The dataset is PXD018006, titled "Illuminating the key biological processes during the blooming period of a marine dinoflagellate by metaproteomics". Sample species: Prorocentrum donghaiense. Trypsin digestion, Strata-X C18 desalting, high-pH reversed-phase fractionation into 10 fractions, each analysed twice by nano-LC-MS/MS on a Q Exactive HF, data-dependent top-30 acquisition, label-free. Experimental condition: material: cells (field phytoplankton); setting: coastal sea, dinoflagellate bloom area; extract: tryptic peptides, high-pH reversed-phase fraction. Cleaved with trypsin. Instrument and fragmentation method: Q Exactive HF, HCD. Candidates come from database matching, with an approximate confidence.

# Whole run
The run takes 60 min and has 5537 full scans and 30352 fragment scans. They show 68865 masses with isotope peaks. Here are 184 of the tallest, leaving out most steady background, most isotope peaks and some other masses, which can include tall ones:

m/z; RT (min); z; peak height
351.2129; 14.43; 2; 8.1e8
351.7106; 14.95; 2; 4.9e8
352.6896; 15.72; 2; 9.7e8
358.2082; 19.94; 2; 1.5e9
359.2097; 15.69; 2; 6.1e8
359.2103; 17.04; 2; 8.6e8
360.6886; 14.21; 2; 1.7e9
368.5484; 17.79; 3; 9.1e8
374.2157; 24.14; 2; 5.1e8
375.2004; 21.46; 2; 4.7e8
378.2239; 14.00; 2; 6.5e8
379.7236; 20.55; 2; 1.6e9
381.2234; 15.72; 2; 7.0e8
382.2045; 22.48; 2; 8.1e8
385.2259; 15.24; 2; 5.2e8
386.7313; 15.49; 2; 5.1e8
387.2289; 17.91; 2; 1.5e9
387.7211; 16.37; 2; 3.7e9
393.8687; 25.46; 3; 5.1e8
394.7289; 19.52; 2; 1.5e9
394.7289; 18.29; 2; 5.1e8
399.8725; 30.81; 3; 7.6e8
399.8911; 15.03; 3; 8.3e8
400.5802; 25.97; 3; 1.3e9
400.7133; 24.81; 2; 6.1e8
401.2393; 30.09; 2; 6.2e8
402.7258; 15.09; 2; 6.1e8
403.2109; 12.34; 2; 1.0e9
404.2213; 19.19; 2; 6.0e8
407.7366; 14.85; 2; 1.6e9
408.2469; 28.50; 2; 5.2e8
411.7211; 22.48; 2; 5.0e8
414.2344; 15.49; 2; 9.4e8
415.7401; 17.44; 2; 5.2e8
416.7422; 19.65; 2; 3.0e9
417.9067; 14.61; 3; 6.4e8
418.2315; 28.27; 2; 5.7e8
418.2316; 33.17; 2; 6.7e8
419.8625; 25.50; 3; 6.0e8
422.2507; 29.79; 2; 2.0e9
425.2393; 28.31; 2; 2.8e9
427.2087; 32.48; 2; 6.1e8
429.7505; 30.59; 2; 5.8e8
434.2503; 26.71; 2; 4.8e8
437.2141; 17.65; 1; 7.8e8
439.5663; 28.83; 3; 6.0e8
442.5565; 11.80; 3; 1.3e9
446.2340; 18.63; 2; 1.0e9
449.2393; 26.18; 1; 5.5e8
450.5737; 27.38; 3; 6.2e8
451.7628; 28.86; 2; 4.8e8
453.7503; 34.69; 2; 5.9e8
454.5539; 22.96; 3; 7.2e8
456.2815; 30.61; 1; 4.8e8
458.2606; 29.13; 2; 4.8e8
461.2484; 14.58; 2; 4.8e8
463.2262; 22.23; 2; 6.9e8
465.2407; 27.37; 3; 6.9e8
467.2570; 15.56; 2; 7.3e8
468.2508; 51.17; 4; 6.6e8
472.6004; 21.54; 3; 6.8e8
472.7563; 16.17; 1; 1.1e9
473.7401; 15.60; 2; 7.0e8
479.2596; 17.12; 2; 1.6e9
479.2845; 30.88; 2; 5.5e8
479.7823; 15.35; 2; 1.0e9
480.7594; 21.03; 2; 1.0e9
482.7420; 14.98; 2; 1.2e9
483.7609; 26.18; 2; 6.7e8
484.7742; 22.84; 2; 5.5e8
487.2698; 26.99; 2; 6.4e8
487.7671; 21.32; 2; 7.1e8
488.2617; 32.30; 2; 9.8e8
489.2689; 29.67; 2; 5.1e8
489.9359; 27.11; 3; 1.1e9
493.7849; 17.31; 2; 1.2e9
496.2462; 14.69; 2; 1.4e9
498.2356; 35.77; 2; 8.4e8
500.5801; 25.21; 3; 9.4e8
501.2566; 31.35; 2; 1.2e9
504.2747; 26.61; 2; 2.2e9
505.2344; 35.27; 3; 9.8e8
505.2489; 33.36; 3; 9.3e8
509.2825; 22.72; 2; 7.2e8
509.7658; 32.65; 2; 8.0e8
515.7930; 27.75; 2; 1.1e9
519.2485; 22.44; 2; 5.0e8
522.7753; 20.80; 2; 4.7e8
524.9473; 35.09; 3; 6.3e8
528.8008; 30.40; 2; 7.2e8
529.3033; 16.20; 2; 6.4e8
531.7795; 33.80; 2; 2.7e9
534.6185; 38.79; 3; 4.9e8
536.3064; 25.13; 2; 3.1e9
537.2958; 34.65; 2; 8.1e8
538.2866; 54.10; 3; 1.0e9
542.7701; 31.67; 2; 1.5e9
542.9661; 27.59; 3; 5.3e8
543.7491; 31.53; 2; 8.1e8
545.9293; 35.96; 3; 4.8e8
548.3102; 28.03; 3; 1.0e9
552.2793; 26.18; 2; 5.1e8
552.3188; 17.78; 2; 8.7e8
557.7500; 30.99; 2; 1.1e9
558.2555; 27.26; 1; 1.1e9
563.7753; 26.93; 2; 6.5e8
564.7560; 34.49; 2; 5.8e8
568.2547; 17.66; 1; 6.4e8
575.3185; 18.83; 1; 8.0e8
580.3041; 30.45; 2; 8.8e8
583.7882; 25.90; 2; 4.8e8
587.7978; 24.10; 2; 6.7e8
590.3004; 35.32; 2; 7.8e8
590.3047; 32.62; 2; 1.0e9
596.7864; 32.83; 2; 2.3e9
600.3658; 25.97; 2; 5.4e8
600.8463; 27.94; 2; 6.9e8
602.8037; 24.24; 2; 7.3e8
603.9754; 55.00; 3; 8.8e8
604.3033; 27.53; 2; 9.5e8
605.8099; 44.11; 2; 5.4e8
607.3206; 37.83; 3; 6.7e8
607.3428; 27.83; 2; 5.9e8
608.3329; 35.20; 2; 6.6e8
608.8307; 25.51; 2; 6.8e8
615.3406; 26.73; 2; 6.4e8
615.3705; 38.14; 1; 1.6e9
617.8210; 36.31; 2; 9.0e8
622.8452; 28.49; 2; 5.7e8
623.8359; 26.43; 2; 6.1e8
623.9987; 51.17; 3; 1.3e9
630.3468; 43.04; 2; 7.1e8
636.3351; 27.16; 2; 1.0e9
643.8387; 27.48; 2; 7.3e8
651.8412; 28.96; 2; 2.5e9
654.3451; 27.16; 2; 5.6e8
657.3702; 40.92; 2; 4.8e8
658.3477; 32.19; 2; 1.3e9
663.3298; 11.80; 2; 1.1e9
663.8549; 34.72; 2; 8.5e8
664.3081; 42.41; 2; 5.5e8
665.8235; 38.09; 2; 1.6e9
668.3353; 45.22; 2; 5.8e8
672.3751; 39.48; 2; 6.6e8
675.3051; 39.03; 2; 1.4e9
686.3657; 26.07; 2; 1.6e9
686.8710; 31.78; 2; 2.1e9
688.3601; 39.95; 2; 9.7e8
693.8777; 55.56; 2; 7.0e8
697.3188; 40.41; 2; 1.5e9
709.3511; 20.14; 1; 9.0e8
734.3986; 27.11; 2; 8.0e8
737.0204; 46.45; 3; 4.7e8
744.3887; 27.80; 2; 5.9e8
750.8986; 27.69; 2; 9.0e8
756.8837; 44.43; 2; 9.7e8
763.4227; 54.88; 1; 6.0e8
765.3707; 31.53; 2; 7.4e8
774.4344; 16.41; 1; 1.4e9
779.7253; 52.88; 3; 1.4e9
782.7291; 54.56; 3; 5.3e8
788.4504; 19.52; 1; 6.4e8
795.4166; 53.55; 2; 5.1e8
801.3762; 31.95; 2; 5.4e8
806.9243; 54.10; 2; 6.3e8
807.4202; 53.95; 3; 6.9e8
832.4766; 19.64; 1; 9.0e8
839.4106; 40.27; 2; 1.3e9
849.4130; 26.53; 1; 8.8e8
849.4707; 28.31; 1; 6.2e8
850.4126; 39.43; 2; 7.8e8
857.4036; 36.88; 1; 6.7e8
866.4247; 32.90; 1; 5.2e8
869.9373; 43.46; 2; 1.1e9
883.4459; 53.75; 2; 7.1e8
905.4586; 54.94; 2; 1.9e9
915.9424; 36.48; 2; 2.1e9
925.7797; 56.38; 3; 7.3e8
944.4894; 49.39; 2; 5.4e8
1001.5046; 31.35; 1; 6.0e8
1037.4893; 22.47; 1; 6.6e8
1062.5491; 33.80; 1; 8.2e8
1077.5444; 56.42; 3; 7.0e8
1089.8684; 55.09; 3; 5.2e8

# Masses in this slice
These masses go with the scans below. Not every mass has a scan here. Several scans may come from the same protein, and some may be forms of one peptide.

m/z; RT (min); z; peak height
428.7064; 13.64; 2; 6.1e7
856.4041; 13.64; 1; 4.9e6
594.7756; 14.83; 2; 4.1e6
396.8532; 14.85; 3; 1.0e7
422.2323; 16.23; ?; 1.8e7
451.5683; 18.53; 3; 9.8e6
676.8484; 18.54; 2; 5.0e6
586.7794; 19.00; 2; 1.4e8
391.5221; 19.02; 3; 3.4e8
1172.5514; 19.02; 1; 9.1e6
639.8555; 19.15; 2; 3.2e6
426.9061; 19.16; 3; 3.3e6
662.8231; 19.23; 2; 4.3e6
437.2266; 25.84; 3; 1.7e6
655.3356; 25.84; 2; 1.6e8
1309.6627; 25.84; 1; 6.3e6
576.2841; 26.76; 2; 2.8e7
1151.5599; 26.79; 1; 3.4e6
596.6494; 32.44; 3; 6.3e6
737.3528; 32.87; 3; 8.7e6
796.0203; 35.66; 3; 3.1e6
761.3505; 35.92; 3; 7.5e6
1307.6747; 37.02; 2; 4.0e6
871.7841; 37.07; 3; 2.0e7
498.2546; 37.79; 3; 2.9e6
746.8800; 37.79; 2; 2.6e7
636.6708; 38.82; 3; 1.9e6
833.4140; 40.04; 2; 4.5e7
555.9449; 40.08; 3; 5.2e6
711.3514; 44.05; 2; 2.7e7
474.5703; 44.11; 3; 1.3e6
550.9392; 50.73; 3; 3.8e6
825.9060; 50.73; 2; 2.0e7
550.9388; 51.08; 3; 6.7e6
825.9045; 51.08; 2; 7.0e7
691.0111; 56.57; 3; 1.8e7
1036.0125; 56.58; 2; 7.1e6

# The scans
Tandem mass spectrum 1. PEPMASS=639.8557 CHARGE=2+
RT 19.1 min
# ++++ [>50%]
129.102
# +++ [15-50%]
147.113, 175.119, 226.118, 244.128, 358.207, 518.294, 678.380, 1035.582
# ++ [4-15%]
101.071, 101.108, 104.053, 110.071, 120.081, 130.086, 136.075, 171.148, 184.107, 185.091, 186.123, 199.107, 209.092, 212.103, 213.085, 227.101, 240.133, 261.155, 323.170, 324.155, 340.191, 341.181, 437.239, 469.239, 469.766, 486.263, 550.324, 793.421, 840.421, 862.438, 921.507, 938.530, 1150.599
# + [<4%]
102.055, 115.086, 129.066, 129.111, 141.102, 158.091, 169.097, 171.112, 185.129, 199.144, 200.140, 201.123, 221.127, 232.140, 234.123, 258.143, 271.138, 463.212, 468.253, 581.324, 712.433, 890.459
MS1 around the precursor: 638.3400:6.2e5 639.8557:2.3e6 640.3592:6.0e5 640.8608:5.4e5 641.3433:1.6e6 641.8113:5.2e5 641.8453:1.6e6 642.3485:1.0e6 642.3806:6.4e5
Best candidate: KDPPELIQPNK
Confidence: 99%
Protein: Phosphoribulokinase (PCOR1329_LOCUS57374, A0ABN9VHB7, Prorocentrum cordatum)
Interpreted peaks:
- 101.071: Imm-Q
- 101.108: a1
- 102.055: Imm-E
- 129.102: y1-H2O
- 130.086: y1-NH3
- 147.113: y1
- 184.107: PN-CO internal
- 185.091: DP-CO internal
- 212.103: PN internal
- 213.085: DP internal
- 226.118: b2-H2O
- 227.101: b2-NH3
- 244.128: b2
- 261.155: y2
- 323.170: b3-H2O
- 324.155: b3-NH3
- 341.181: b3
- 358.207: y3
- 437.239: PPEL internal
- 468.253: y4-H2O
- 469.239: y4-NH3
- 469.766: y8 2+
- 486.263: y4
- 518.294: y9 2+
- 550.324: PPELI internal
- 581.324: PELIQ internal
- 678.380: PPELIQ internal
- 712.433: y6
- 921.507: b8
- 938.530: y8
- 1035.582: y9
- 1150.599: y10

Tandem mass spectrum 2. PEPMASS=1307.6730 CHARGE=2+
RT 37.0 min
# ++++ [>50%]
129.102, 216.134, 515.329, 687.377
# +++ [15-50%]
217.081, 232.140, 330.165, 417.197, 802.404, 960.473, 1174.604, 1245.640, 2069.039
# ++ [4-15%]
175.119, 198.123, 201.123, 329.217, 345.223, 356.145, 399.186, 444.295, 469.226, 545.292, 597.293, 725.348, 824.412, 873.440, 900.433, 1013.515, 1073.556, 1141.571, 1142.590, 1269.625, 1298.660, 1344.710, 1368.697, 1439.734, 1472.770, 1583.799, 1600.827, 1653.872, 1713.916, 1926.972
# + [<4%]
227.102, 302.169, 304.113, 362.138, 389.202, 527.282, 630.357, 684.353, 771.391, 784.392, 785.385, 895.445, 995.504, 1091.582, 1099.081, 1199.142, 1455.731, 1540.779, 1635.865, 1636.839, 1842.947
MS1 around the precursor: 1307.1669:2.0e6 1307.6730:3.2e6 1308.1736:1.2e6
Best candidate: TDISKPEEIQQVATISAN[Deamidated]GDAVIGR isolated at M+1
Confidence: 90%
Protein: 60 kDa chaperonin (PCOR1329_LOCUS44708, A0ABN9U663, Prorocentrum cordatum)
Interpreted peaks:
- 175.119: y1
- 198.123: SK-H2O internal
- 201.123: IS internal
- 216.134: SK internal
- 217.081: b2
- 227.102: PE internal
- 232.140: y2
- 302.169: a3
- 329.217: ISK internal
- 330.165: b3
- 345.223: y3
- 356.145: PEE internal
- 389.202: a4
- 399.186: b4-H2O
- 417.197: b4
- 444.295: y4
- 469.226: PEEI internal
- 515.329: y5
- 527.282: b5-H2O
- 545.292: b5
- 630.357: y6
- 687.377: y7
- 725.348: PEEIQQ internal
- 771.391: b7
- 784.392: y8-H2O
- 785.385: y8-NH3
- 802.404: y8
- 873.440: y9
- 900.433: b8
- 960.473: y10
- 995.504: b9-H2O
- 1013.515: b9
- 1073.556: y11
- 1099.081: y21 2+
- 1141.571: b10
- 1142.590: y22 2+
- 1174.604: y12
- 1199.142: y23 2+
- 1245.640: y13
- 1269.625: b11
- 1298.660: p-NH3 2+
- 1344.710: y14
- 1368.697: b12
- 1439.734: b13
- 1455.731: y15-NH3
- 1472.770: y15
- 1540.779: b14
- 1583.799: y16-NH3
- 1600.827: y16
- 1635.865: b15-H2O
- 1636.839: b15-NH3
- 1653.872: b15
- 1713.916: y17
- 1842.947: y18
- 1926.972: b18
- 2069.039: y20

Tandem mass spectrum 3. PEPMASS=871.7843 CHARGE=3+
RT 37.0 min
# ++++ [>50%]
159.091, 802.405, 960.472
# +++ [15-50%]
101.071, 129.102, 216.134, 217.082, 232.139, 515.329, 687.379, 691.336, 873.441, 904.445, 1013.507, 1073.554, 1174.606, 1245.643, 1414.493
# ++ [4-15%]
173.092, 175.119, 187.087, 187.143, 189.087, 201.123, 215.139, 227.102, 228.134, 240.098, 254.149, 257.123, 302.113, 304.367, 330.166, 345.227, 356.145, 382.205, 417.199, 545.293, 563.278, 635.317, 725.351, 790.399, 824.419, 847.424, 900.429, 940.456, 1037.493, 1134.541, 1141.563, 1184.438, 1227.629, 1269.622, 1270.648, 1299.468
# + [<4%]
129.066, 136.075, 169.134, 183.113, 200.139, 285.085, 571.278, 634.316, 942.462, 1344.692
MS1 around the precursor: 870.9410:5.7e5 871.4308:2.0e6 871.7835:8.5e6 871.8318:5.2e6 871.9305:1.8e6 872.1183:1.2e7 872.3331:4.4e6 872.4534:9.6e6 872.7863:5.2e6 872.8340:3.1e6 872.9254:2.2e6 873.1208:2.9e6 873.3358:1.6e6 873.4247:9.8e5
Best candidate: TDISKPEEIQQVATISAN[Deamidated]GDAVIGR
Confidence: 99%
Protein: 60 kDa chaperonin (PCOR1329_LOCUS44708, A0ABN9U663, Prorocentrum cordatum)
Interpreted peaks:
- 101.071: Imm-Q
- 173.092: AT internal
- 175.119: y1
- 183.113: IS-H2O internal
- 187.143: TI-CO internal
- 189.087: a2
- 200.139: QV-CO internal
- 201.123: IS internal
- 215.139: TI internal
- 216.134: SK internal
- 217.082: b2
- 227.102: PE internal
- 228.134: QV internal
- 232.139: y2
- 257.123: QQ internal
- 330.166: b3
- 345.227: y3
- 356.145: PEE internal
- 417.199: b4
- 515.329: y5
- 545.293: b5
- 635.317: b11 2+
- 687.379: y7
- 802.405: y8
- 873.441: y9
- 900.429: b8
- 942.462: y10-H2O
- 960.472: y10
- 1013.507: b9
- 1073.554: y11
- 1141.563: b10
- 1174.606: y12
- 1227.629: y13-H2O
- 1245.643: y13
- 1269.622: b11

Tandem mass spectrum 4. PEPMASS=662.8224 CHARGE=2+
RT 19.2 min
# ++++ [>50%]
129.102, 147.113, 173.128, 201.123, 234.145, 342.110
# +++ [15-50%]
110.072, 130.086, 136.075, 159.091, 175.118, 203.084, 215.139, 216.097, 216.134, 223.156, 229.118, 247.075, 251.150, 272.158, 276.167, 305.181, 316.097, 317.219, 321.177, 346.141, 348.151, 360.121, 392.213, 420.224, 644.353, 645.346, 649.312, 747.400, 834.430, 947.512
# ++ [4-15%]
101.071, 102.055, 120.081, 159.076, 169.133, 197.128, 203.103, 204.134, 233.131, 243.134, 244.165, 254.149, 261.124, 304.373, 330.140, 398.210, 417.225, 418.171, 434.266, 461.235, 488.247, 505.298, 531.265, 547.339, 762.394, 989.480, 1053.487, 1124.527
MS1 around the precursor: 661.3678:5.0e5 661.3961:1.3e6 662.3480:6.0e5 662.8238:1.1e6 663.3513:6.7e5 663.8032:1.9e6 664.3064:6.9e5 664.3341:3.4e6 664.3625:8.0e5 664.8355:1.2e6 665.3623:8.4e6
Best candidate: ETM[Oxidation]LSNQLSASK
Confidence: 99%
Protein: Uncharacterized protein (PCOR1329_LOCUS30016, A0ABN9SJ92, Prorocentrum cordatum)
Interpreted peaks:
- 101.071: Imm-Q
- 102.055: a1
- 129.102: y1-H2O
- 130.086: y1-NH3
- 147.113: y1
- 203.103: a2
- 216.134: y2-H2O
- 234.145: y2
- 254.149: LSA-H2O internal
- 272.158: LSA internal
- 305.181: y3
- 330.140: SNQ internal
- 360.121: b3-H2O
- 392.213: y4
- 505.298: y5
- 747.400: y7
- 834.430: y8
- 947.512: y9

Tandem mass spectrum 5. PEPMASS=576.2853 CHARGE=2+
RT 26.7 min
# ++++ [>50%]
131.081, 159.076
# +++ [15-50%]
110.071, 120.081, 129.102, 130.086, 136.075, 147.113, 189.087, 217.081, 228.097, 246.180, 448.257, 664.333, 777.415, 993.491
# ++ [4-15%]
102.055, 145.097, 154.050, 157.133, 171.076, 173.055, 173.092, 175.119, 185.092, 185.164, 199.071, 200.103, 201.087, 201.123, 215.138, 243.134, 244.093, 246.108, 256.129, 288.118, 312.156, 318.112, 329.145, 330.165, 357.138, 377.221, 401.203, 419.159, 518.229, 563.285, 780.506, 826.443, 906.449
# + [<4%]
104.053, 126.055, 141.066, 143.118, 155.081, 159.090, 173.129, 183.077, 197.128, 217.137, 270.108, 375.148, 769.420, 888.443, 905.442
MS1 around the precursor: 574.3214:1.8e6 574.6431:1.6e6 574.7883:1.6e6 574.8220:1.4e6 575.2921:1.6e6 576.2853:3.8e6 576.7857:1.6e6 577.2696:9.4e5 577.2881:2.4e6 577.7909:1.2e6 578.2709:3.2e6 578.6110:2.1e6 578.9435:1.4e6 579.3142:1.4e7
Best candidate: SASELTDAMVK
Confidence: 99%
Protein: a variant or close relative of Phosphoribulokinase (PCOR1329_LOCUS57374, A0ABN9VHB7, Prorocentrum cordatum)
Interpreted peaks:
- 102.055: Imm-E
- 104.053: Imm-M
- 129.102: y1-H2O
- 130.086: y1-NH3
- 131.081: a2
- 141.066: b2-H2O
- 147.113: y1
- 159.076: b2
- 189.087: SE-CO internal
- 197.128: LT-H2O internal
- 199.071: SE-H2O internal
- 215.138: LT internal
- 217.081: SE internal
- 228.097: b3-H2O
- 243.134: EL internal
- 246.108: b3
- 246.180: y2
- 270.108: ASE-H2O internal
- 288.118: ASE internal
- 312.156: SEL-H2O internal
- 318.112: DAM internal
- 330.165: SEL internal
- 357.138: b4-H2O
- 375.148: b4
- 377.221: y3
- 401.203: ASEL internal
- 419.159: TDAM internal
- 448.257: y4
- 563.285: y5
- 664.333: y6
- 777.415: y7
- 888.443: y8-H2O
- 993.491: y9

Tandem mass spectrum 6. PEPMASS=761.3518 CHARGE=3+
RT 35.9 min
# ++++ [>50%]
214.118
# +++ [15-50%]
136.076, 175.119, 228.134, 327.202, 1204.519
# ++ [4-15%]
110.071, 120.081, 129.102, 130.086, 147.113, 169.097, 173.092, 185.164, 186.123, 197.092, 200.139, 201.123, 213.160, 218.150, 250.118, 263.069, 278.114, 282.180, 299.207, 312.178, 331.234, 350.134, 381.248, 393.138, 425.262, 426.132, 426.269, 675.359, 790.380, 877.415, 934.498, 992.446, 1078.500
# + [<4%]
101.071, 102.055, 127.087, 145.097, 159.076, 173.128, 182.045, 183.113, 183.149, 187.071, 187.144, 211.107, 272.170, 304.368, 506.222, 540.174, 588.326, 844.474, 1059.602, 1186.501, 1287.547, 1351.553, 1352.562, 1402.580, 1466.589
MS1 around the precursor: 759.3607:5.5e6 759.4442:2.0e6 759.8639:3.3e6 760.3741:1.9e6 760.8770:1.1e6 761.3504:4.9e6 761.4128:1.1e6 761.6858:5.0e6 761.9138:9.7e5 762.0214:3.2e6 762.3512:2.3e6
Best candidate: VNIVINYDM[Oxidation]PDDSDSYLHR
Confidence: 99%
Protein: RNA helicase (PCOR1329_LOCUS55452, A0ABN9V7N2, Prorocentrum cordatum)
Interpreted peaks:
- 110.071: Imm-H
- 136.076: Imm-Y
- 175.119: y1
- 185.164: IV-CO internal
- 186.123: a2
- 197.092: b2-NH3
- 200.139: NI-CO internal
- 213.160: IV internal
- 214.118: b2
- 228.134: NI internal
- 250.118: NY-CO internal
- 263.069: DM[Oxidation] internal
- 278.114: NY internal
- 299.207: a3
- 312.178: y2
- 327.202: b3
- 393.138: NYD internal
- 425.262: y3
- 426.132: YDM[Oxidation] internal
- 426.269: b4
- 506.222: INYD internal
- 540.174: NYDM[Oxidation] internal
- 588.326: y4
- 675.359: y5
- 790.380: y6
- 877.415: y7
- 992.446: y8
- 1186.501: y10-H2O
- 1204.519: y10
- 1351.553: y11
- 1352.562: y11 isotope
- 1402.580: y12-CH4SO
- 1466.589: y12

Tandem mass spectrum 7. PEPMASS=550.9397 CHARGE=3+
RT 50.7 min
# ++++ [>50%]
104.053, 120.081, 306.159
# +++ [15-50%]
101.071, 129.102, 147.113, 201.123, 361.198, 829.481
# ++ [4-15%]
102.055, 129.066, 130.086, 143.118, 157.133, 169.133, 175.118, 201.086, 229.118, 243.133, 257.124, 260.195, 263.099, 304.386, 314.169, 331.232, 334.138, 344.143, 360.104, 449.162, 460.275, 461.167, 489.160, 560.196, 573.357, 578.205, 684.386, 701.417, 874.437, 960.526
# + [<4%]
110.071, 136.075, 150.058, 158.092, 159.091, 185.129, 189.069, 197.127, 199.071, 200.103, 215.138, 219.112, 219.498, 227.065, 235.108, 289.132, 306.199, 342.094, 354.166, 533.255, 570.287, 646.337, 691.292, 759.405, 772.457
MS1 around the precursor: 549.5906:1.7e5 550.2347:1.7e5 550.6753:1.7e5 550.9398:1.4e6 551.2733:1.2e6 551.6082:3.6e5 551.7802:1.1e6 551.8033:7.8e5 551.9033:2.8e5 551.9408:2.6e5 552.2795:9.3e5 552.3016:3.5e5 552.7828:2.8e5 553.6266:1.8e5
Best candidate: EN[Deamidated]DFALMGAQIEALK
Confidence: 95%
Protein: Phosphoribulokinase (PCOR1329_LOCUS57374, A0ABN9VHB7, Prorocentrum cordatum)
Interpreted peaks:
- 101.071: Imm-Q
- 102.055: a1
- 104.053: Imm-M
- 120.081: Imm-F
- 129.066: GA internal
- 129.102: y1-H2O
- 130.086: y1-NH3
- 147.113: y1
- 157.133: AL-CO internal
- 185.129: AL internal
- 189.069: MG internal
- 200.103: AQ internal
- 201.086: EA internal
- 215.138: IE-CO internal
- 219.112: FA internal
- 227.065: b2-H2O
- 243.133: IE internal
- 257.124: GAQ internal
- 260.195: y2
- 314.169: IEA internal
- 331.232: y3
- 334.138: DFA internal
- 342.094: b3-H2O
- 360.104: b3
- 449.162: N[Deamidated]DFA internal
- 460.275: y4
- 489.160: b4-H2O
- 560.196: b5-H2O
- 573.357: y5
- 578.205: b5
- 684.386: y6-NH3
- 691.292: b6
- 701.417: y6
- 772.457: y7
- 829.481: y8
- 960.526: y9

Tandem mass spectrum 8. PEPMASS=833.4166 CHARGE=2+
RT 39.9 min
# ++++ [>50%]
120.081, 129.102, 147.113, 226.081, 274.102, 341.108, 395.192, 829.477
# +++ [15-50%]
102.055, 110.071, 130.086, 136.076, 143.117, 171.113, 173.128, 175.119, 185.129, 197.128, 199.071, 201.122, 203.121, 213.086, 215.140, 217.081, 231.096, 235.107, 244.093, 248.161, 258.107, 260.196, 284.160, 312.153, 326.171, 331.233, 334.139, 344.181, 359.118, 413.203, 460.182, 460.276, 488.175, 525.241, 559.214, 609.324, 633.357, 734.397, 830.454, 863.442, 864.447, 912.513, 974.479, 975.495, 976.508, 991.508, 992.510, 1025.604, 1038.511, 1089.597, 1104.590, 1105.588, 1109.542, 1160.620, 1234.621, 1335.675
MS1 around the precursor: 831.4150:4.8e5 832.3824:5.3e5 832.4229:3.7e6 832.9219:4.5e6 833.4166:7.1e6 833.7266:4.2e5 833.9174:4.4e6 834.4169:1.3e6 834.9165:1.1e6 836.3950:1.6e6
Compared with scan 7, the neutral mass is about 15.02 Da heavier. Recurring here: that scan's y1, y2, y3, y4 and y8.
Best candidate: ENDFALM[Oxidation]GAQIEALK
Confidence: 90%
Protein: Phosphoribulokinase (PCOR1329_LOCUS57374, A0ABN9VHB7, Prorocentrum cordatum)
Interpreted peaks:
- 102.055: a1
- 120.081: Imm-F
- 129.102: y1-H2O
- 130.086: y1-NH3
- 147.113: y1
- 226.081: b2-H2O
- 244.093: b2
- 260.196: y2
- 331.233: y3
- 334.139: DFA internal
- 341.108: b3-H2O
- 359.118: b3
- 460.276: y4
- 488.175: b4-H2O
- 559.214: b5-H2O
- 829.477: y8
- 912.513: y9-CH4SO
- 976.508: y9
- 1025.604: y10-CH4SO
- 1089.597: y10
- 1160.620: y11

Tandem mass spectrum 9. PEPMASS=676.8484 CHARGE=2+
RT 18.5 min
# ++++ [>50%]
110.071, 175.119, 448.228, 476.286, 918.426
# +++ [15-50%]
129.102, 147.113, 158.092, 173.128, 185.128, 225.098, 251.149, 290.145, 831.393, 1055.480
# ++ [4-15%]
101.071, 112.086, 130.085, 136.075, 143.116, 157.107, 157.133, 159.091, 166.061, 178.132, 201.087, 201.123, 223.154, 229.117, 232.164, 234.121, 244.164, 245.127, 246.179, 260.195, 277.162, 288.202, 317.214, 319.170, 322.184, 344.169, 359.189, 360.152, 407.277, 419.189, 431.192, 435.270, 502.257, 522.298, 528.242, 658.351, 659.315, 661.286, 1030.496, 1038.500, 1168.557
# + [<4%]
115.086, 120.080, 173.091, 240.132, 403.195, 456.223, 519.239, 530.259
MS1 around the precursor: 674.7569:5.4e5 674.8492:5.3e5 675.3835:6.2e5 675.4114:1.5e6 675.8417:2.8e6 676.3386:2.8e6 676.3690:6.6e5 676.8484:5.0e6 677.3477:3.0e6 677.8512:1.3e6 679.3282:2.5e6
Best candidate: IAIHSGLNQEDR
Confidence: 99%
Protein: RNA helicase (PCOR1329_LOCUS55452, A0ABN9V7N2, Prorocentrum cordatum)
Interpreted peaks:
- 101.071: Imm-Q
- 110.071: Imm-H
- 112.086: Imm-R-NH3
- 157.107: y1-H2O
- 157.133: a2
- 158.092: y1-NH3
- 175.119: y1
- 185.128: b2
- 223.154: IH-CO internal
- 225.098: HS internal
- 251.149: IH internal
- 290.145: y2
- 322.184: AIH internal
- 407.277: a4
- 419.189: y3
- 435.270: b4
- 519.239: y9-H2O 2+
- 522.298: b5
- 528.242: y9 2+
- 661.286: y5
- 831.393: y7
- 918.426: y8
- 1055.480: y9
- 1168.557: y10

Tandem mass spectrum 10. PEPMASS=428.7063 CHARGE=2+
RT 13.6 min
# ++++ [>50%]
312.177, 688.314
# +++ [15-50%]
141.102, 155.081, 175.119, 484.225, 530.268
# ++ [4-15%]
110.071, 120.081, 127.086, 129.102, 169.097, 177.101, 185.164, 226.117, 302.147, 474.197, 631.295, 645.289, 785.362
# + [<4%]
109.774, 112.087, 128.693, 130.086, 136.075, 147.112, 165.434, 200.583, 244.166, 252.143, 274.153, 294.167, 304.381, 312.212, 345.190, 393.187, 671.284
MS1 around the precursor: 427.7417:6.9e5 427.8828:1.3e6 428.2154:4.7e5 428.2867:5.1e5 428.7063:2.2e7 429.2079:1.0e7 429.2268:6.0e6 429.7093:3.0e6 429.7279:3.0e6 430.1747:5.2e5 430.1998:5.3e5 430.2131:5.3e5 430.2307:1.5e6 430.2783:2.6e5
Best candidate: APGFGDHR
Confidence: 99%
Protein: 60 kDa chaperonin (PCOR1329_LOCUS44708, A0ABN9U663, Prorocentrum cordatum)
Interpreted peaks:
- 110.071: Imm-H
- 112.087: Imm-R-NH3
- 120.081: Imm-F
- 127.086: PG-CO internal
- 141.102: a2
- 155.081: PG internal
- 169.097: b2
- 175.119: y1
- 226.117: b3
- 294.167: y2-H2O
- 302.147: PGF internal
- 312.177: y2
- 393.187: y7 2+
- 474.197: PGFGD internal
- 484.225: y4
- 631.295: y5
- 671.284: y6-NH3
- 688.314: y6
- 785.362: y7

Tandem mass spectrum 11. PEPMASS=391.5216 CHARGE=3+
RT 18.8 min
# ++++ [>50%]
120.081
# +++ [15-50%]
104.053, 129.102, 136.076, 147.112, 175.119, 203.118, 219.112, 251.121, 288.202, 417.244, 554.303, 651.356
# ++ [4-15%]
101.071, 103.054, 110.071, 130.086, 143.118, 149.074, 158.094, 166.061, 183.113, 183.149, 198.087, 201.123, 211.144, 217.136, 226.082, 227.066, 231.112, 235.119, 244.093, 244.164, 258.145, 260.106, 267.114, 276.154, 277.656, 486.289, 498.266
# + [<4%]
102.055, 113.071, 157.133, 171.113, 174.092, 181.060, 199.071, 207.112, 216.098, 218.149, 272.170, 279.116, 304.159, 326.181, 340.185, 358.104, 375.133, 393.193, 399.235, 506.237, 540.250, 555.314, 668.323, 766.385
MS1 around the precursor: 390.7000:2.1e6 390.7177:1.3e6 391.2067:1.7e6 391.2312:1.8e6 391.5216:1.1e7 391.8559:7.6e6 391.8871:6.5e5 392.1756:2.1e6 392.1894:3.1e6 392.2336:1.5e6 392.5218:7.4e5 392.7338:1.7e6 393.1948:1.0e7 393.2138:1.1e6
Best candidate: FMQDPHEIR
Confidence: 99%
Protein: RNA helicase (PCOR1329_LOCUS55452, A0ABN9V7N2, Prorocentrum cordatum)
Interpreted peaks:
- 101.071: Imm-Q
- 102.055: Imm-E
- 104.053: Imm-M
- 110.071: Imm-H
- 120.081: Imm-F
- 158.094: y1-NH3
- 175.119: y1
- 216.098: QD-CO internal
- 235.119: PH internal
- 244.093: QD internal
- 251.121: a2
- 260.106: MQ internal
- 277.656: y4 2+
- 279.116: b2
- 288.202: y2
- 326.181: y5 2+
- 375.133: MQD internal
- 399.235: y3-H2O
- 417.244: y3
- 554.303: y4
- 651.356: y5
- 766.385: y6

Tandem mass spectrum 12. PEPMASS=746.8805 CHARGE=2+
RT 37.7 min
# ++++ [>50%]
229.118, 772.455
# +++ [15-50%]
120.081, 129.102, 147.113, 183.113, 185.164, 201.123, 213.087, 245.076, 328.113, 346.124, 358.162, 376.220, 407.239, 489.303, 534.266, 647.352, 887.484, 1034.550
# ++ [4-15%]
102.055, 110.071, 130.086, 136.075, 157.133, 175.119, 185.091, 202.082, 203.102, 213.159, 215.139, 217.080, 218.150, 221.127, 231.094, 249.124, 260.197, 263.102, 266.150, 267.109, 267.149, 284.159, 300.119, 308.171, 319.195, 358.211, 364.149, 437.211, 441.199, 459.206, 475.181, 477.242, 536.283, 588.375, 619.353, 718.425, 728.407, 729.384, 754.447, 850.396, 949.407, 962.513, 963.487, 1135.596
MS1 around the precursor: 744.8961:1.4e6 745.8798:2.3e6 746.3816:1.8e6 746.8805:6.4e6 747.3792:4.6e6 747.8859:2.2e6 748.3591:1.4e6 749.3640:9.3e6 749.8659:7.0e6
Best candidate: LDETFDPSVLGTAK
Confidence: 99%
Protein: 60 kDa chaperonin (PCOR1329_LOCUS44708, A0ABN9U663, Prorocentrum cordatum)
Interpreted peaks:
- 102.055: Imm-E
- 120.081: Imm-F
- 129.102: y1-H2O
- 130.086: y1-NH3
- 147.113: y1
- 185.091: PS internal
- 185.164: VL-CO internal
- 201.123: a2
- 213.087: DP internal
- 213.159: VL internal
- 217.080: DE-CO internal
- 218.150: y2
- 221.127: TF-CO internal
- 229.118: b2
- 245.076: DE internal
- 249.124: TF internal
- 263.102: FD internal
- 266.150: PSV-H2O internal
- 284.159: PSV internal
- 300.119: DPS internal
- 319.195: y3
- 328.113: DET-H2O internal
- 346.124: DET internal
- 358.162: b3
- 358.211: y4-H2O
- 364.149: TFD internal
- 376.220: y4
- 441.199: b4-H2O
- 459.206: b4
- 489.303: y5
- 588.375: y6
- 754.447: y8-H2O
- 772.455: y8
- 887.484: y9
- 1034.550: y10
- 1135.596: y11

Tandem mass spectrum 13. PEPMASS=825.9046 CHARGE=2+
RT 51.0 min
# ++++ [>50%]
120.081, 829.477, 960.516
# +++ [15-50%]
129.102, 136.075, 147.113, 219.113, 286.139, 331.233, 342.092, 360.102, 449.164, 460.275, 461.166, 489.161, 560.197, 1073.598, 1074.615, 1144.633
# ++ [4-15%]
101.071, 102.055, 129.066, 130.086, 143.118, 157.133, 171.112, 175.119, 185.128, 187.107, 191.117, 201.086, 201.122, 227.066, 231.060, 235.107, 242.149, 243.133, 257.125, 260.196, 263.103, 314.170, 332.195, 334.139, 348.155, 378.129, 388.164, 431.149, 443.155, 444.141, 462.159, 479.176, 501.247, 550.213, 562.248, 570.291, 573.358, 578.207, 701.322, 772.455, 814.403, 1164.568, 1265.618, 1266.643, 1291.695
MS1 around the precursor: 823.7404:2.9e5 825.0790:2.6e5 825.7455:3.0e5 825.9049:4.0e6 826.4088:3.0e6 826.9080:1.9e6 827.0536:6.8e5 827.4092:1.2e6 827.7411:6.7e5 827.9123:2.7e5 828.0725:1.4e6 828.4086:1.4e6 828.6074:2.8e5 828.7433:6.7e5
The same neutral mass as scan 7, at another charge and at about the same time. Shared peaks include that scan's y1, y2, y3, y4, y5, y7, y8 and y9.
Best candidate: EN[Deamidated]DFALMGAQIEALK
Confidence: 98%
Protein: Phosphoribulokinase (PCOR1329_LOCUS57374, A0ABN9VHB7, Prorocentrum cordatum)
Interpreted peaks:
- 101.071: Imm-Q
- 102.055: a1
- 120.081: Imm-F
- 129.066: GA internal
- 129.102: y1-H2O
- 130.086: y1-NH3
- 147.113: y1
- 157.133: AL-CO internal
- 185.128: AL internal
- 191.117: FA-CO internal
- 201.086: EA internal
- 219.113: FA internal
- 227.066: b2-H2O
- 231.060: N[Deamidated]D internal
- 235.107: DF-CO internal
- 242.149: QI internal
- 243.133: IE internal
- 257.125: GAQ internal
- 260.196: y2
- 263.103: DF internal
- 314.170: IEA internal
- 331.233: y3
- 332.195: FAL internal
- 334.139: DFA internal
- 342.092: b3-H2O
- 360.102: b3
- 378.129: N[Deamidated]DF internal
- 388.164: MGAQ internal
- 449.164: N[Deamidated]DFA internal
- 460.275: y4
- 489.161: b4-H2O
- 550.213: a5
- 560.197: b5-H2O
- 573.358: y5
- 578.207: b5
- 772.455: y7
- 829.477: y8
- 960.516: y9
- 1073.598: y10
- 1144.633: y11
- 1291.695: y12

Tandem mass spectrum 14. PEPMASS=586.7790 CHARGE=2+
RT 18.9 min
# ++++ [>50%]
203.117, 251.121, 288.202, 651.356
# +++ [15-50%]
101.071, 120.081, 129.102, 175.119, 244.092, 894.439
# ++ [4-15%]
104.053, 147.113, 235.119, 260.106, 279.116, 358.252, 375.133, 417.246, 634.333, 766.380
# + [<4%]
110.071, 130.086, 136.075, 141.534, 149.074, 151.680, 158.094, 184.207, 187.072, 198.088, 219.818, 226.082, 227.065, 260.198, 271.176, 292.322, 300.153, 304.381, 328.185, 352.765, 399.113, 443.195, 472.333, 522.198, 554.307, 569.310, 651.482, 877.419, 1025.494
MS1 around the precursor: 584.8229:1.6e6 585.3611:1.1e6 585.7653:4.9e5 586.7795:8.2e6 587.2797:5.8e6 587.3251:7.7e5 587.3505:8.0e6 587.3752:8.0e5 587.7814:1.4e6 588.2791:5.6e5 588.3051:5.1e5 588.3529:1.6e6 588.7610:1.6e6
Same neutral mass as scan 11, in a different charge state and at about the same time. Recurring here: scan 11's b2, y1, y2, y3, y4, y5 and y6.
Best candidate: FMQDPHEIR
Confidence: 99%
Protein: RNA helicase (PCOR1329_LOCUS55452, A0ABN9V7N2, Prorocentrum cordatum)
Interpreted peaks:
- 101.071: Imm-Q
- 104.053: Imm-M
- 110.071: Imm-H
- 120.081: Imm-F
- 158.094: y1-NH3
- 175.119: y1
- 235.119: PH internal
- 244.092: QD internal
- 251.121: a2
- 260.106: MQ internal
- 271.176: y2-NH3
- 279.116: b2
- 288.202: y2
- 375.133: MQD internal
- 417.246: y3
- 522.198: b4
- 554.307: y4
- 634.333: y5-NH3
- 651.356: y5
- 766.380: y6
- 877.419: y7-NH3
- 894.439: y7
- 1025.494: y8

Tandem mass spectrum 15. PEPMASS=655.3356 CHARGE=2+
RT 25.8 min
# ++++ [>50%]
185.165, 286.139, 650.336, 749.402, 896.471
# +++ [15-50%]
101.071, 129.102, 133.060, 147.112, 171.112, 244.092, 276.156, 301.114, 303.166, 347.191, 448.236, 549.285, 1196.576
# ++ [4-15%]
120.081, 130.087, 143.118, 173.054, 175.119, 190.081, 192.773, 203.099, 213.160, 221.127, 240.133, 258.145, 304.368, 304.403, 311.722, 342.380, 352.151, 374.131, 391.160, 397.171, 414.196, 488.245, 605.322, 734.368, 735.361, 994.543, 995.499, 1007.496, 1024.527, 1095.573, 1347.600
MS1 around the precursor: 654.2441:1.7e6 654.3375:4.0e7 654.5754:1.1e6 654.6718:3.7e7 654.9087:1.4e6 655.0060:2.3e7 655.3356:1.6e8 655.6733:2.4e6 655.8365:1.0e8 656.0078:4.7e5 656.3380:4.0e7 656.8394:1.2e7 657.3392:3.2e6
Best candidate: LGDQFVTTTAEK
Confidence: 99%
Protein: Uncharacterized protein (PCOR1329_LOCUS30016, A0ABN9SJ92, Prorocentrum cordatum)
Interpreted peaks:
- 101.071: Imm-Q
- 120.081: Imm-F
- 129.102: y1-H2O
- 130.087: y1-NH3
- 143.118: a2
- 147.112: y1
- 171.112: b2
- 173.054: GD internal
- 244.092: DQ internal
- 258.145: a3
- 276.156: y2
- 286.139: b3
- 301.114: GDQ internal
- 347.191: y3
- 391.160: DQF internal
- 397.171: b4-NH3
- 414.196: b4
- 448.236: y4
- 549.285: y5
- 650.336: y6
- 749.402: y7
- 896.471: y8
- 1007.496: y9-NH3
- 1024.527: y9
- 1196.576: y11

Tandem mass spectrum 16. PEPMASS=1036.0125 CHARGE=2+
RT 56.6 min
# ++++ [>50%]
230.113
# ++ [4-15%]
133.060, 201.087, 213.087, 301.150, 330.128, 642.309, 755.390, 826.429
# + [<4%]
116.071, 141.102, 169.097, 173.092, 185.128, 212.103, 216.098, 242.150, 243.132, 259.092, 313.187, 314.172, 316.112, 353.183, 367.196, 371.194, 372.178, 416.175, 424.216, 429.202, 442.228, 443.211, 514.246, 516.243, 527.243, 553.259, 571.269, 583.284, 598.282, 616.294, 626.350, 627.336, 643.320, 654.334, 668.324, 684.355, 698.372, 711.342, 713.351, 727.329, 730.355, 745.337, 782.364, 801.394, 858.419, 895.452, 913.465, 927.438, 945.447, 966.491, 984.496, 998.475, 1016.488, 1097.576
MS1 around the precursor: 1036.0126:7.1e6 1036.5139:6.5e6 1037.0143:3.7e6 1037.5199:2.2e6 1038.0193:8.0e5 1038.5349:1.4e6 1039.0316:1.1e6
Best candidate: AEELQALASAIESLESGAAPN
Confidence: 99%
Protein: Uncharacterized protein (PCOR1329_LOCUS82694, A0ABN9Y5G8, Prorocentrum cordatum)
Interpreted peaks:
- 133.060: y1
- 141.102: AP-CO internal
- 169.097: AP internal
- 173.092: a2
- 185.128: AL internal
- 201.087: b2
- 212.103: y2-H2O
- 213.087: y2-NH3
- 216.098: SGA internal
- 230.113: y2
- 242.150: LQ internal
- 243.132: EL internal
- 259.092: EE internal
- 301.150: y3
- 313.187: LQA internal
- 314.172: AIE internal
- 330.128: b3
- 353.183: ELQ-H2O internal
- 371.194: ELQ internal
- 372.178: EEL internal
- 429.202: y5
- 442.228: ELQA internal
- 443.211: b4
- 516.243: y6
- 553.259: b5-H2O
- 571.269: b5
- 642.309: b6
- 755.390: b7
- 826.429: b8
- 895.452: b9-H2O
- 913.465: b9
- 966.491: b10-H2O
- 984.496: b10
- 1097.576: b11

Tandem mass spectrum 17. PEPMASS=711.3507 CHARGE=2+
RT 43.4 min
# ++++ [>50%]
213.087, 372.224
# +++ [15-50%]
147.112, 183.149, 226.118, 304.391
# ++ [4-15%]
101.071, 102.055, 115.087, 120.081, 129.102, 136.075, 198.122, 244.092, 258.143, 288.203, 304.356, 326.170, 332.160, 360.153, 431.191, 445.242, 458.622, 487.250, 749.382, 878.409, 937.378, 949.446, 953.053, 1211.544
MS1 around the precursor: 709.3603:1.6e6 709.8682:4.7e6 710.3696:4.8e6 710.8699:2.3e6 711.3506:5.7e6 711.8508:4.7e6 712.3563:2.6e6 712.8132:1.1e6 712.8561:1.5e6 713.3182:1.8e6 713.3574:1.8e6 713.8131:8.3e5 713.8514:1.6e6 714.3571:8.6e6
Best candidate: LPDFAEYVDPQK
Confidence: 99%
Protein: Phosphoribulokinase (PCOR1329_LOCUS57374, A0ABN9VHB7, Prorocentrum cordatum)
Interpreted peaks:
- 101.071: Imm-Q
- 102.055: Imm-E
- 120.081: Imm-F
- 129.102: y1-H2O
- 136.075: Imm-Y
- 147.112: y1
- 183.149: a2
- 198.122: PQ-CO internal
- 213.087: PD internal
- 226.118: PQ internal
- 258.143: y2-NH3
- 326.170: b3
- 360.153: PDF internal
- 372.224: y3
- 431.191: PDFA internal
- 487.250: y4
- 749.382: y6
- 878.409: y7
- 949.446: y8
- 1211.544: y10

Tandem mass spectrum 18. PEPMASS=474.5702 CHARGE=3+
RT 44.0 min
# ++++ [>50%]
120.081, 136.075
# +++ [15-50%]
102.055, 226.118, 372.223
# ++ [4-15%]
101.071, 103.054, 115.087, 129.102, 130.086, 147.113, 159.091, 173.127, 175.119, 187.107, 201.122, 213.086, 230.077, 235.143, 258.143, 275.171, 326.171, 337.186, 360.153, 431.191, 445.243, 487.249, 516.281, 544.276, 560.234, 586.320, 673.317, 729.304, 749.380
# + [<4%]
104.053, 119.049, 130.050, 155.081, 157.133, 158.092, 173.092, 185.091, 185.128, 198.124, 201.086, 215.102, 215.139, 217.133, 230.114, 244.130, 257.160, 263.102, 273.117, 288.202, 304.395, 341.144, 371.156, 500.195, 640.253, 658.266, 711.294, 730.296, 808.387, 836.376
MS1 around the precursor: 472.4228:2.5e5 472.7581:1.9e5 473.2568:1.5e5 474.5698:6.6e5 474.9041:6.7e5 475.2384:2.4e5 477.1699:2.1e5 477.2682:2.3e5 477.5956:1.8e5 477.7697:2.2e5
Same neutral mass as scan 17, in a different charge state. Recurring here: scan 17's b3, y1, y3, y4 and y6.
Best candidate: LPDFAEYVDPQK
Confidence: 99%
Protein: Phosphoribulokinase (PCOR1329_LOCUS57374, A0ABN9VHB7, Prorocentrum cordatum)
Interpreted peaks:
- 101.071: Imm-Q
- 102.055: Imm-E
- 120.081: Imm-F
- 129.102: y1-H2O
- 130.086: y1-NH3
- 136.075: Imm-Y
- 147.113: y1
- 173.092: AE-CO internal
- 185.091: PD-CO internal
- 187.107: VD-CO internal
- 198.124: PQ-CO internal
- 201.086: AE internal
- 213.086: PD internal
- 215.102: VD internal
- 226.118: PQ internal
- 244.130: y4 2+
- 257.160: y2-H2O
- 258.143: y2-NH3
- 263.102: DF internal
- 275.171: y2
- 326.171: b3
- 341.144: DPQ internal
- 360.153: PDF internal
- 372.223: y3
- 431.191: PDFA internal
- 487.249: y4
- 516.281: a5
- 544.276: b5
- 560.234: PDFAE internal
- 586.320: y5
- 673.317: b6
- 749.380: y6
- 808.387: a7
- 836.376: b7

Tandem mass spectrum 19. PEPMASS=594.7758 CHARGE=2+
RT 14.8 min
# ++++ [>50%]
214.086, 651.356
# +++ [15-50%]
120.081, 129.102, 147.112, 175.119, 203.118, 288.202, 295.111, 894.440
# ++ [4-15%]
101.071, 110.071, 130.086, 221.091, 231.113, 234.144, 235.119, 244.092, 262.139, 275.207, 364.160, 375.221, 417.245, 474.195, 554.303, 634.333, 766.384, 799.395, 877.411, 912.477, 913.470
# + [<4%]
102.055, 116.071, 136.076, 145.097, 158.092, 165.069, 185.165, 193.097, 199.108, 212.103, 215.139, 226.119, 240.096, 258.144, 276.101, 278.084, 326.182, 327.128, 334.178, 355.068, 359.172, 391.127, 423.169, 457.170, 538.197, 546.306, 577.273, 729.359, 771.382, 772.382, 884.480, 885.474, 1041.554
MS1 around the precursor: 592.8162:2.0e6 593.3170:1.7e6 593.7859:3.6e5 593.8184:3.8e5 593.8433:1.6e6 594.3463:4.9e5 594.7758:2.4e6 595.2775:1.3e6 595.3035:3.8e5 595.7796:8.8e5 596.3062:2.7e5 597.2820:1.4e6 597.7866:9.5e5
Compared with scan 14, the neutral mass is about 15.99 Da heavier. Recurring here: scan 14's y1, y2, y3, y4, y5, y6 and y7. Moved by the same mass: scan 14's b2 to 295.111, b4 to 538.197.
Best candidate: FM[Oxidation]QDPHEIR
Confidence: 99%
Protein: RNA helicase (PCOR1329_LOCUS55452, A0ABN9V7N2, Prorocentrum cordatum)
Interpreted peaks:
- 101.071: Imm-Q
- 102.055: Imm-E
- 110.071: Imm-H
- 120.081: Imm-F
- 158.092: y1-NH3
- 175.119: y1
- 231.113: b2-CH4SO
- 235.119: PH internal
- 244.092: QD internal
- 276.101: M[Oxidation]Q internal
- 288.202: y2
- 295.111: b2
- 326.182: y5 2+
- 359.172: b3-CH4SO
- 364.160: PHE internal
- 391.127: M[Oxidation]QD internal
- 417.245: y3
- 423.169: b3
- 474.195: b4-CH4SO
- 538.197: b4
- 554.303: y4
- 634.333: y5-NH3
- 651.356: y5
- 766.384: y6
- 877.411: y7-NH3
- 894.440: y7

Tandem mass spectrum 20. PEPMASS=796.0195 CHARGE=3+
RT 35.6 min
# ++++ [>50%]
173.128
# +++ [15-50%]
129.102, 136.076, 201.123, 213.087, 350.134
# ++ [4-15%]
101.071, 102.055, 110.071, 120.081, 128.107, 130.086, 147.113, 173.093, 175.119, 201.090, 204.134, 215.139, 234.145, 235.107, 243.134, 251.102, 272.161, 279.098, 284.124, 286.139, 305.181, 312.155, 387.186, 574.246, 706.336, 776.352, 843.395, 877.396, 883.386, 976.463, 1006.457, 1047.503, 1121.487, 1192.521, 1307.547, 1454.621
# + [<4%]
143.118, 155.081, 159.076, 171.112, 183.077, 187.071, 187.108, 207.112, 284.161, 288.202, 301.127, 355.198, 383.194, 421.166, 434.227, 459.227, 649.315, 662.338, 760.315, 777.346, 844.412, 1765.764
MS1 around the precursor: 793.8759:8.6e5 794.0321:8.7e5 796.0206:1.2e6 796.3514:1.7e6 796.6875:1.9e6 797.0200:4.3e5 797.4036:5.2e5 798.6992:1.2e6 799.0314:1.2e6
Best candidate: TVADYAPDVFDADYHGSQEASK
Confidence: 99%
Protein: Uncharacterized protein (PCOR1329_LOCUS82694, A0ABN9Y5G8, Prorocentrum cordatum)
Interpreted peaks:
- 101.071: Imm-Q
- 102.055: Imm-E
- 110.071: Imm-H
- 120.081: Imm-F
- 129.102: y1-H2O
- 130.086: y1-NH3
- 136.076: Imm-Y
- 143.118: VA-CO internal
- 147.113: y1
- 159.076: AS internal
- 171.112: VA internal
- 173.128: a2
- 187.071: AD internal
- 201.123: b2
- 207.112: YA-CO internal
- 213.087: PD internal
- 234.145: y2
- 235.107: YA internal
- 251.102: DY-CO internal
- 272.161: b3
- 279.098: DY internal
- 284.124: APD internal
- 286.139: VAD internal
- 301.127: YH internal
- 305.181: y3
- 312.155: PDV internal
- 350.134: ADY internal
- 383.194: APDV internal
- 387.186: b4
- 434.227: y4
- 459.227: PDVF internal
- 574.246: PDVFD internal
- 649.315: y6
- 706.336: y7
- 777.346: y14 2+
- 843.395: y8
- 883.386: y16 2+
- 1006.457: y9
- 1121.487: y10
- 1192.521: y11
- 1307.547: y12
- 1454.621: y13
- 1765.764: y16

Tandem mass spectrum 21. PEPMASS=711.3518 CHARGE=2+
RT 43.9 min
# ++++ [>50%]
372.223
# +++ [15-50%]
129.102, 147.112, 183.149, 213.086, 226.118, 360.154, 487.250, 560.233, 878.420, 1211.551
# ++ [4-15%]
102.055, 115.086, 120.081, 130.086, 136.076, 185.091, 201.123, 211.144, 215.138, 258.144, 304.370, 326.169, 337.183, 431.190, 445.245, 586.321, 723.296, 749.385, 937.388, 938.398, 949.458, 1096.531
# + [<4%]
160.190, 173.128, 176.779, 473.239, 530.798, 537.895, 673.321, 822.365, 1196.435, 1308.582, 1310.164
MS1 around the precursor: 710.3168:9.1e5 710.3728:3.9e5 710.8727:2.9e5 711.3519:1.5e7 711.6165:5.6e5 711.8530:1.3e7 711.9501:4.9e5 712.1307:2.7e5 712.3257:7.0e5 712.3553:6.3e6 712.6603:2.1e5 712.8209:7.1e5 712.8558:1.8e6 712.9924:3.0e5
Same neutral mass as scan 18, in a different charge state and at about the same time. Recurring here: that scan's b3, b6, y1, y3, y4, y5 and y6.
Best candidate: LPDFAEYVDPQK
Confidence: 99%
Protein: Phosphoribulokinase (PCOR1329_LOCUS57374, A0ABN9VHB7, Prorocentrum cordatum)
Interpreted peaks:
- 102.055: Imm-E
- 120.081: Imm-F
- 129.102: y1-H2O
- 130.086: y1-NH3
- 136.076: Imm-Y
- 147.112: y1
- 183.149: a2
- 185.091: PD-CO internal
- 211.144: b2
- 213.086: PD internal
- 226.118: PQ internal
- 258.144: y2-NH3
- 326.169: b3
- 360.154: PDF internal
- 372.223: y3
- 431.190: PDFA internal
- 445.245: a4
- 473.239: b4
- 487.250: y4
- 560.233: PDFAE internal
- 586.321: y5
- 673.321: b6
- 723.296: PDFAEY internal
- 749.385: y6
- 878.420: y7
- 949.458: y8
- 1096.531: y9
- 1211.551: y10

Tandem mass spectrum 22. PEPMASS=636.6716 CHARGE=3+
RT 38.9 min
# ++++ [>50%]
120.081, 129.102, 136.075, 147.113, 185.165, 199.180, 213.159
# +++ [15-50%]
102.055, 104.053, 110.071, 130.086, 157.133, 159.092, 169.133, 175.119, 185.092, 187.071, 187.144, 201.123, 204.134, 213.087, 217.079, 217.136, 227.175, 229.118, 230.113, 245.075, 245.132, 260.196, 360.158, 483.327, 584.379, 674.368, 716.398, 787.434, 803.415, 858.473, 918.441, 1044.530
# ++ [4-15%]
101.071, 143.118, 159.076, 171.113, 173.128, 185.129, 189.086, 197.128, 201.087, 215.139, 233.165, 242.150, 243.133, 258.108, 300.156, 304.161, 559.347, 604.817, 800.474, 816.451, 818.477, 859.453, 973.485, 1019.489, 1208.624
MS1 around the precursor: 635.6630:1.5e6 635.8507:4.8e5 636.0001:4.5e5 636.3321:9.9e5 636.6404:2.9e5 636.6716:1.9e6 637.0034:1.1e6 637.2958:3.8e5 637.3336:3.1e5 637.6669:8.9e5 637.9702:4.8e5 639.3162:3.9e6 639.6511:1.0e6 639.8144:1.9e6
Best candidate: KGLAITFSATDEDAEVLK
Confidence: 99%
Protein: RNA helicase (PCOR1329_LOCUS55452, A0ABN9V7N2, Prorocentrum cordatum)
Interpreted peaks:
- 102.055: Imm-E
- 120.081: Imm-F
- 129.102: y1-H2O
- 130.086: y1-NH3
- 147.113: y1
- 233.165: b5-H2O 2+
- 242.150: GLA internal
- 260.196: y2
- 300.156: AEV internal
- 483.327: b5
- 559.347: y5
- 584.379: b6
- 674.368: y6
- 800.474: b8-H2O
- 803.415: y7
- 818.477: b8
- 918.441: y8
- 1019.489: y9

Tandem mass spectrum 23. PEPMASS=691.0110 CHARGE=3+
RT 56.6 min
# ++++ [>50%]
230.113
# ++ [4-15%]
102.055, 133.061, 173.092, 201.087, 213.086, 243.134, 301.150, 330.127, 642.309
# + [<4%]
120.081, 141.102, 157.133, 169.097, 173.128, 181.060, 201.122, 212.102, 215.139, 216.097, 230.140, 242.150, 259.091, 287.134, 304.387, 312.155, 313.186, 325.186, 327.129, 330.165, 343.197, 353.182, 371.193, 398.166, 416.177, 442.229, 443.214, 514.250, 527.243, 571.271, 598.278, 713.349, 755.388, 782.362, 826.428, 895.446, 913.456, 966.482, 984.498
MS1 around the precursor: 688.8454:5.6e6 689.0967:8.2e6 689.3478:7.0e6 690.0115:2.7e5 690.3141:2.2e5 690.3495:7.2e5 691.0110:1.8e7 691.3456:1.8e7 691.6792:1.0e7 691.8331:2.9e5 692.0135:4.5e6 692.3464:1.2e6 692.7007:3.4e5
Same neutral mass as scan 16, in a different charge state and at about the same time. Shared peaks include that scan's b6, b7, b8, b9, b10, y1, y2 and y3.
Best candidate: AEELQALASAIESLESGAAPN
Confidence: 99%
Protein: Uncharacterized protein (PCOR1329_LOCUS82694, A0ABN9Y5G8, Prorocentrum cordatum)
Interpreted peaks:
- 102.055: Imm-E
- 133.061: y1
- 141.102: AP-CO internal
- 169.097: AP internal
- 173.092: a2
- 173.128: SL-CO internal
- 201.087: b2
- 201.122: SL internal
- 212.102: y2-H2O
- 213.086: y2-NH3
- 215.139: EL-CO internal
- 216.097: SGA internal
- 230.113: y2
- 242.150: LQ internal
- 243.134: EL internal
- 259.091: EE internal
- 287.134: SGAA internal
- 301.150: y3
- 312.155: IES-H2O internal
- 313.186: LQA internal
- 330.127: b3
- 330.165: IES internal
- 343.197: ALAS internal
- 353.182: ELQ-H2O internal
- 371.193: ELQ internal
- 442.229: ELQA internal
- 443.214: b4
- 571.271: b5
- 642.309: b6
- 755.388: b7
- 826.428: b8
- 895.446: b9-H2O
- 913.456: b9
- 966.482: b10-H2O
- 984.498: b10

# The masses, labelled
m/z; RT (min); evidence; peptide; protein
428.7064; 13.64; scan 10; APGFGDHR; 60 kDa chaperonin (A0ABN9U663)
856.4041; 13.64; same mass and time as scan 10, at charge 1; APGFGDHR; 60 kDa chaperonin (A0ABN9U663)
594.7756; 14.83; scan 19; FM[Oxidation]QDPHEIR; RNA helicase (A0ABN9V7N2)
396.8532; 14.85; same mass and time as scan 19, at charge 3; FM[Oxidation]QDPHEIR; RNA helicase (A0ABN9V7N2)
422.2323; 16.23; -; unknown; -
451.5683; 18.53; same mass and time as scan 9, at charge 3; IAIHSGLNQEDR; RNA helicase (A0ABN9V7N2)
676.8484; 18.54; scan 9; IAIHSGLNQEDR; RNA helicase (A0ABN9V7N2)
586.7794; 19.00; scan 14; FMQDPHEIR; RNA helicase (A0ABN9V7N2)
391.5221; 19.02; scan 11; FMQDPHEIR; RNA helicase (A0ABN9V7N2)
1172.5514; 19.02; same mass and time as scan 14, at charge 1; FMQDPHEIR; RNA helicase (A0ABN9V7N2)
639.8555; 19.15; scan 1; KDPPELIQPNK; Phosphoribulokinase (A0ABN9VHB7)
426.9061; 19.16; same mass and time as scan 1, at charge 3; KDPPELIQPNK; Phosphoribulokinase (A0ABN9VHB7)
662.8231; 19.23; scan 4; ETM[Oxidation]LSNQLSASK; Uncharacterized protein (A0ABN9SJ92)
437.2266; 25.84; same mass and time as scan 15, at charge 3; LGDQFVTTTAEK; Uncharacterized protein (A0ABN9SJ92)
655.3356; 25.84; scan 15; LGDQFVTTTAEK; Uncharacterized protein (A0ABN9SJ92)
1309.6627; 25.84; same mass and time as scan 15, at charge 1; LGDQFVTTTAEK; Uncharacterized protein (A0ABN9SJ92)
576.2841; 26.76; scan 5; SASELTDAMVK; a variant or close relative of Phosphoribulokinase (A0ABN9VHB7)
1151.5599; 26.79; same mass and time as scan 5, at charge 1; SASELTDAMVK; a variant or close relative of Phosphoribulokinase (A0ABN9VHB7)
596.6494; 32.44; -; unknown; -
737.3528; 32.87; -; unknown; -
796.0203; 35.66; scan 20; TVADYAPDVFDADYHGSQEASK; Uncharacterized protein (A0ABN9Y5G8)
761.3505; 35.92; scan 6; VNIVINYDM[Oxidation]PDDSDSYLHR; RNA helicase (A0ABN9V7N2)
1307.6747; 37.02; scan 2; TDISKPEEIQQVATISAN[Deamidated]GDAVIGR isolated at M+1; 60 kDa chaperonin (A0ABN9U663)
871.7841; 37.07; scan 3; TDISKPEEIQQVATISAN[Deamidated]GDAVIGR; 60 kDa chaperonin (A0ABN9U663)
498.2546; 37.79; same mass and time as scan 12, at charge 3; LDETFDPSVLGTAK; 60 kDa chaperonin (A0ABN9U663)
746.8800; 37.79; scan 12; LDETFDPSVLGTAK; 60 kDa chaperonin (A0ABN9U663)
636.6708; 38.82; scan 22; KGLAITFSATDEDAEVLK; RNA helicase (A0ABN9V7N2)
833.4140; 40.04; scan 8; ENDFALM[Oxidation]GAQIEALK; Phosphoribulokinase (A0ABN9VHB7)
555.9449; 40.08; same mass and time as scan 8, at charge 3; ENDFALM[Oxidation]GAQIEALK; Phosphoribulokinase (A0ABN9VHB7)
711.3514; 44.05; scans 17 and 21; LPDFAEYVDPQK; Phosphoribulokinase (A0ABN9VHB7)
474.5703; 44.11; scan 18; LPDFAEYVDPQK; Phosphoribulokinase (A0ABN9VHB7)
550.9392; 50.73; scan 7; EN[Deamidated]DFALMGAQIEALK; Phosphoribulokinase (A0ABN9VHB7)
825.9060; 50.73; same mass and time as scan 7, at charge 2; EN[Deamidated]DFALMGAQIEALK; Phosphoribulokinase (A0ABN9VHB7)
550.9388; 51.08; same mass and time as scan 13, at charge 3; EN[Deamidated]DFALMGAQIEALK; Phosphoribulokinase (A0ABN9VHB7)
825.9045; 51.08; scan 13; EN[Deamidated]DFALMGAQIEALK; Phosphoribulokinase (A0ABN9VHB7)
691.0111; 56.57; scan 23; AEELQALASAIESLESGAAPN; Uncharacterized protein (A0ABN9Y5G8)
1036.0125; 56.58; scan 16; AEELQALASAIESLESGAAPN; Uncharacterized protein (A0ABN9Y5G8)

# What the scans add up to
- Scans 1, 5, 7, 8, 13, 17, 18 and 21: 4 peptides of Phosphoribulokinase (PCOR1329_LOCUS57374, A0ABN9VHB7, Prorocentrum cordatum) or of its close relatives.
- Scans 2, 3, 10 and 12: 3 peptides of 60 kDa chaperonin (PCOR1329_LOCUS44708, A0ABN9U663, Prorocentrum cordatum). These scans cover residues 26-50, 168-175 and 199-212 of its 452 residues.
- Scans 4 and 15: 2 peptides of Uncharacterized protein (PCOR1329_LOCUS30016, A0ABN9SJ92, Prorocentrum cordatum). These scans cover residues 17-28 and 49-60 of its 95 residues.
- Scans 6, 9, 11, 14, 19 and 22: 4 peptides of RNA helicase (PCOR1329_LOCUS55452, A0ABN9V7N2, Prorocentrum cordatum). These scans cover residues 236-244, 326-337, 367-385 and 395-412 of its 437 residues.
- Scans 16, 20 and 23: 2 peptides of Uncharacterized protein (PCOR1329_LOCUS82694, A0ABN9Y5G8, Prorocentrum cordatum). These scans cover residues 111-131 and 369-390 of its 515 residues.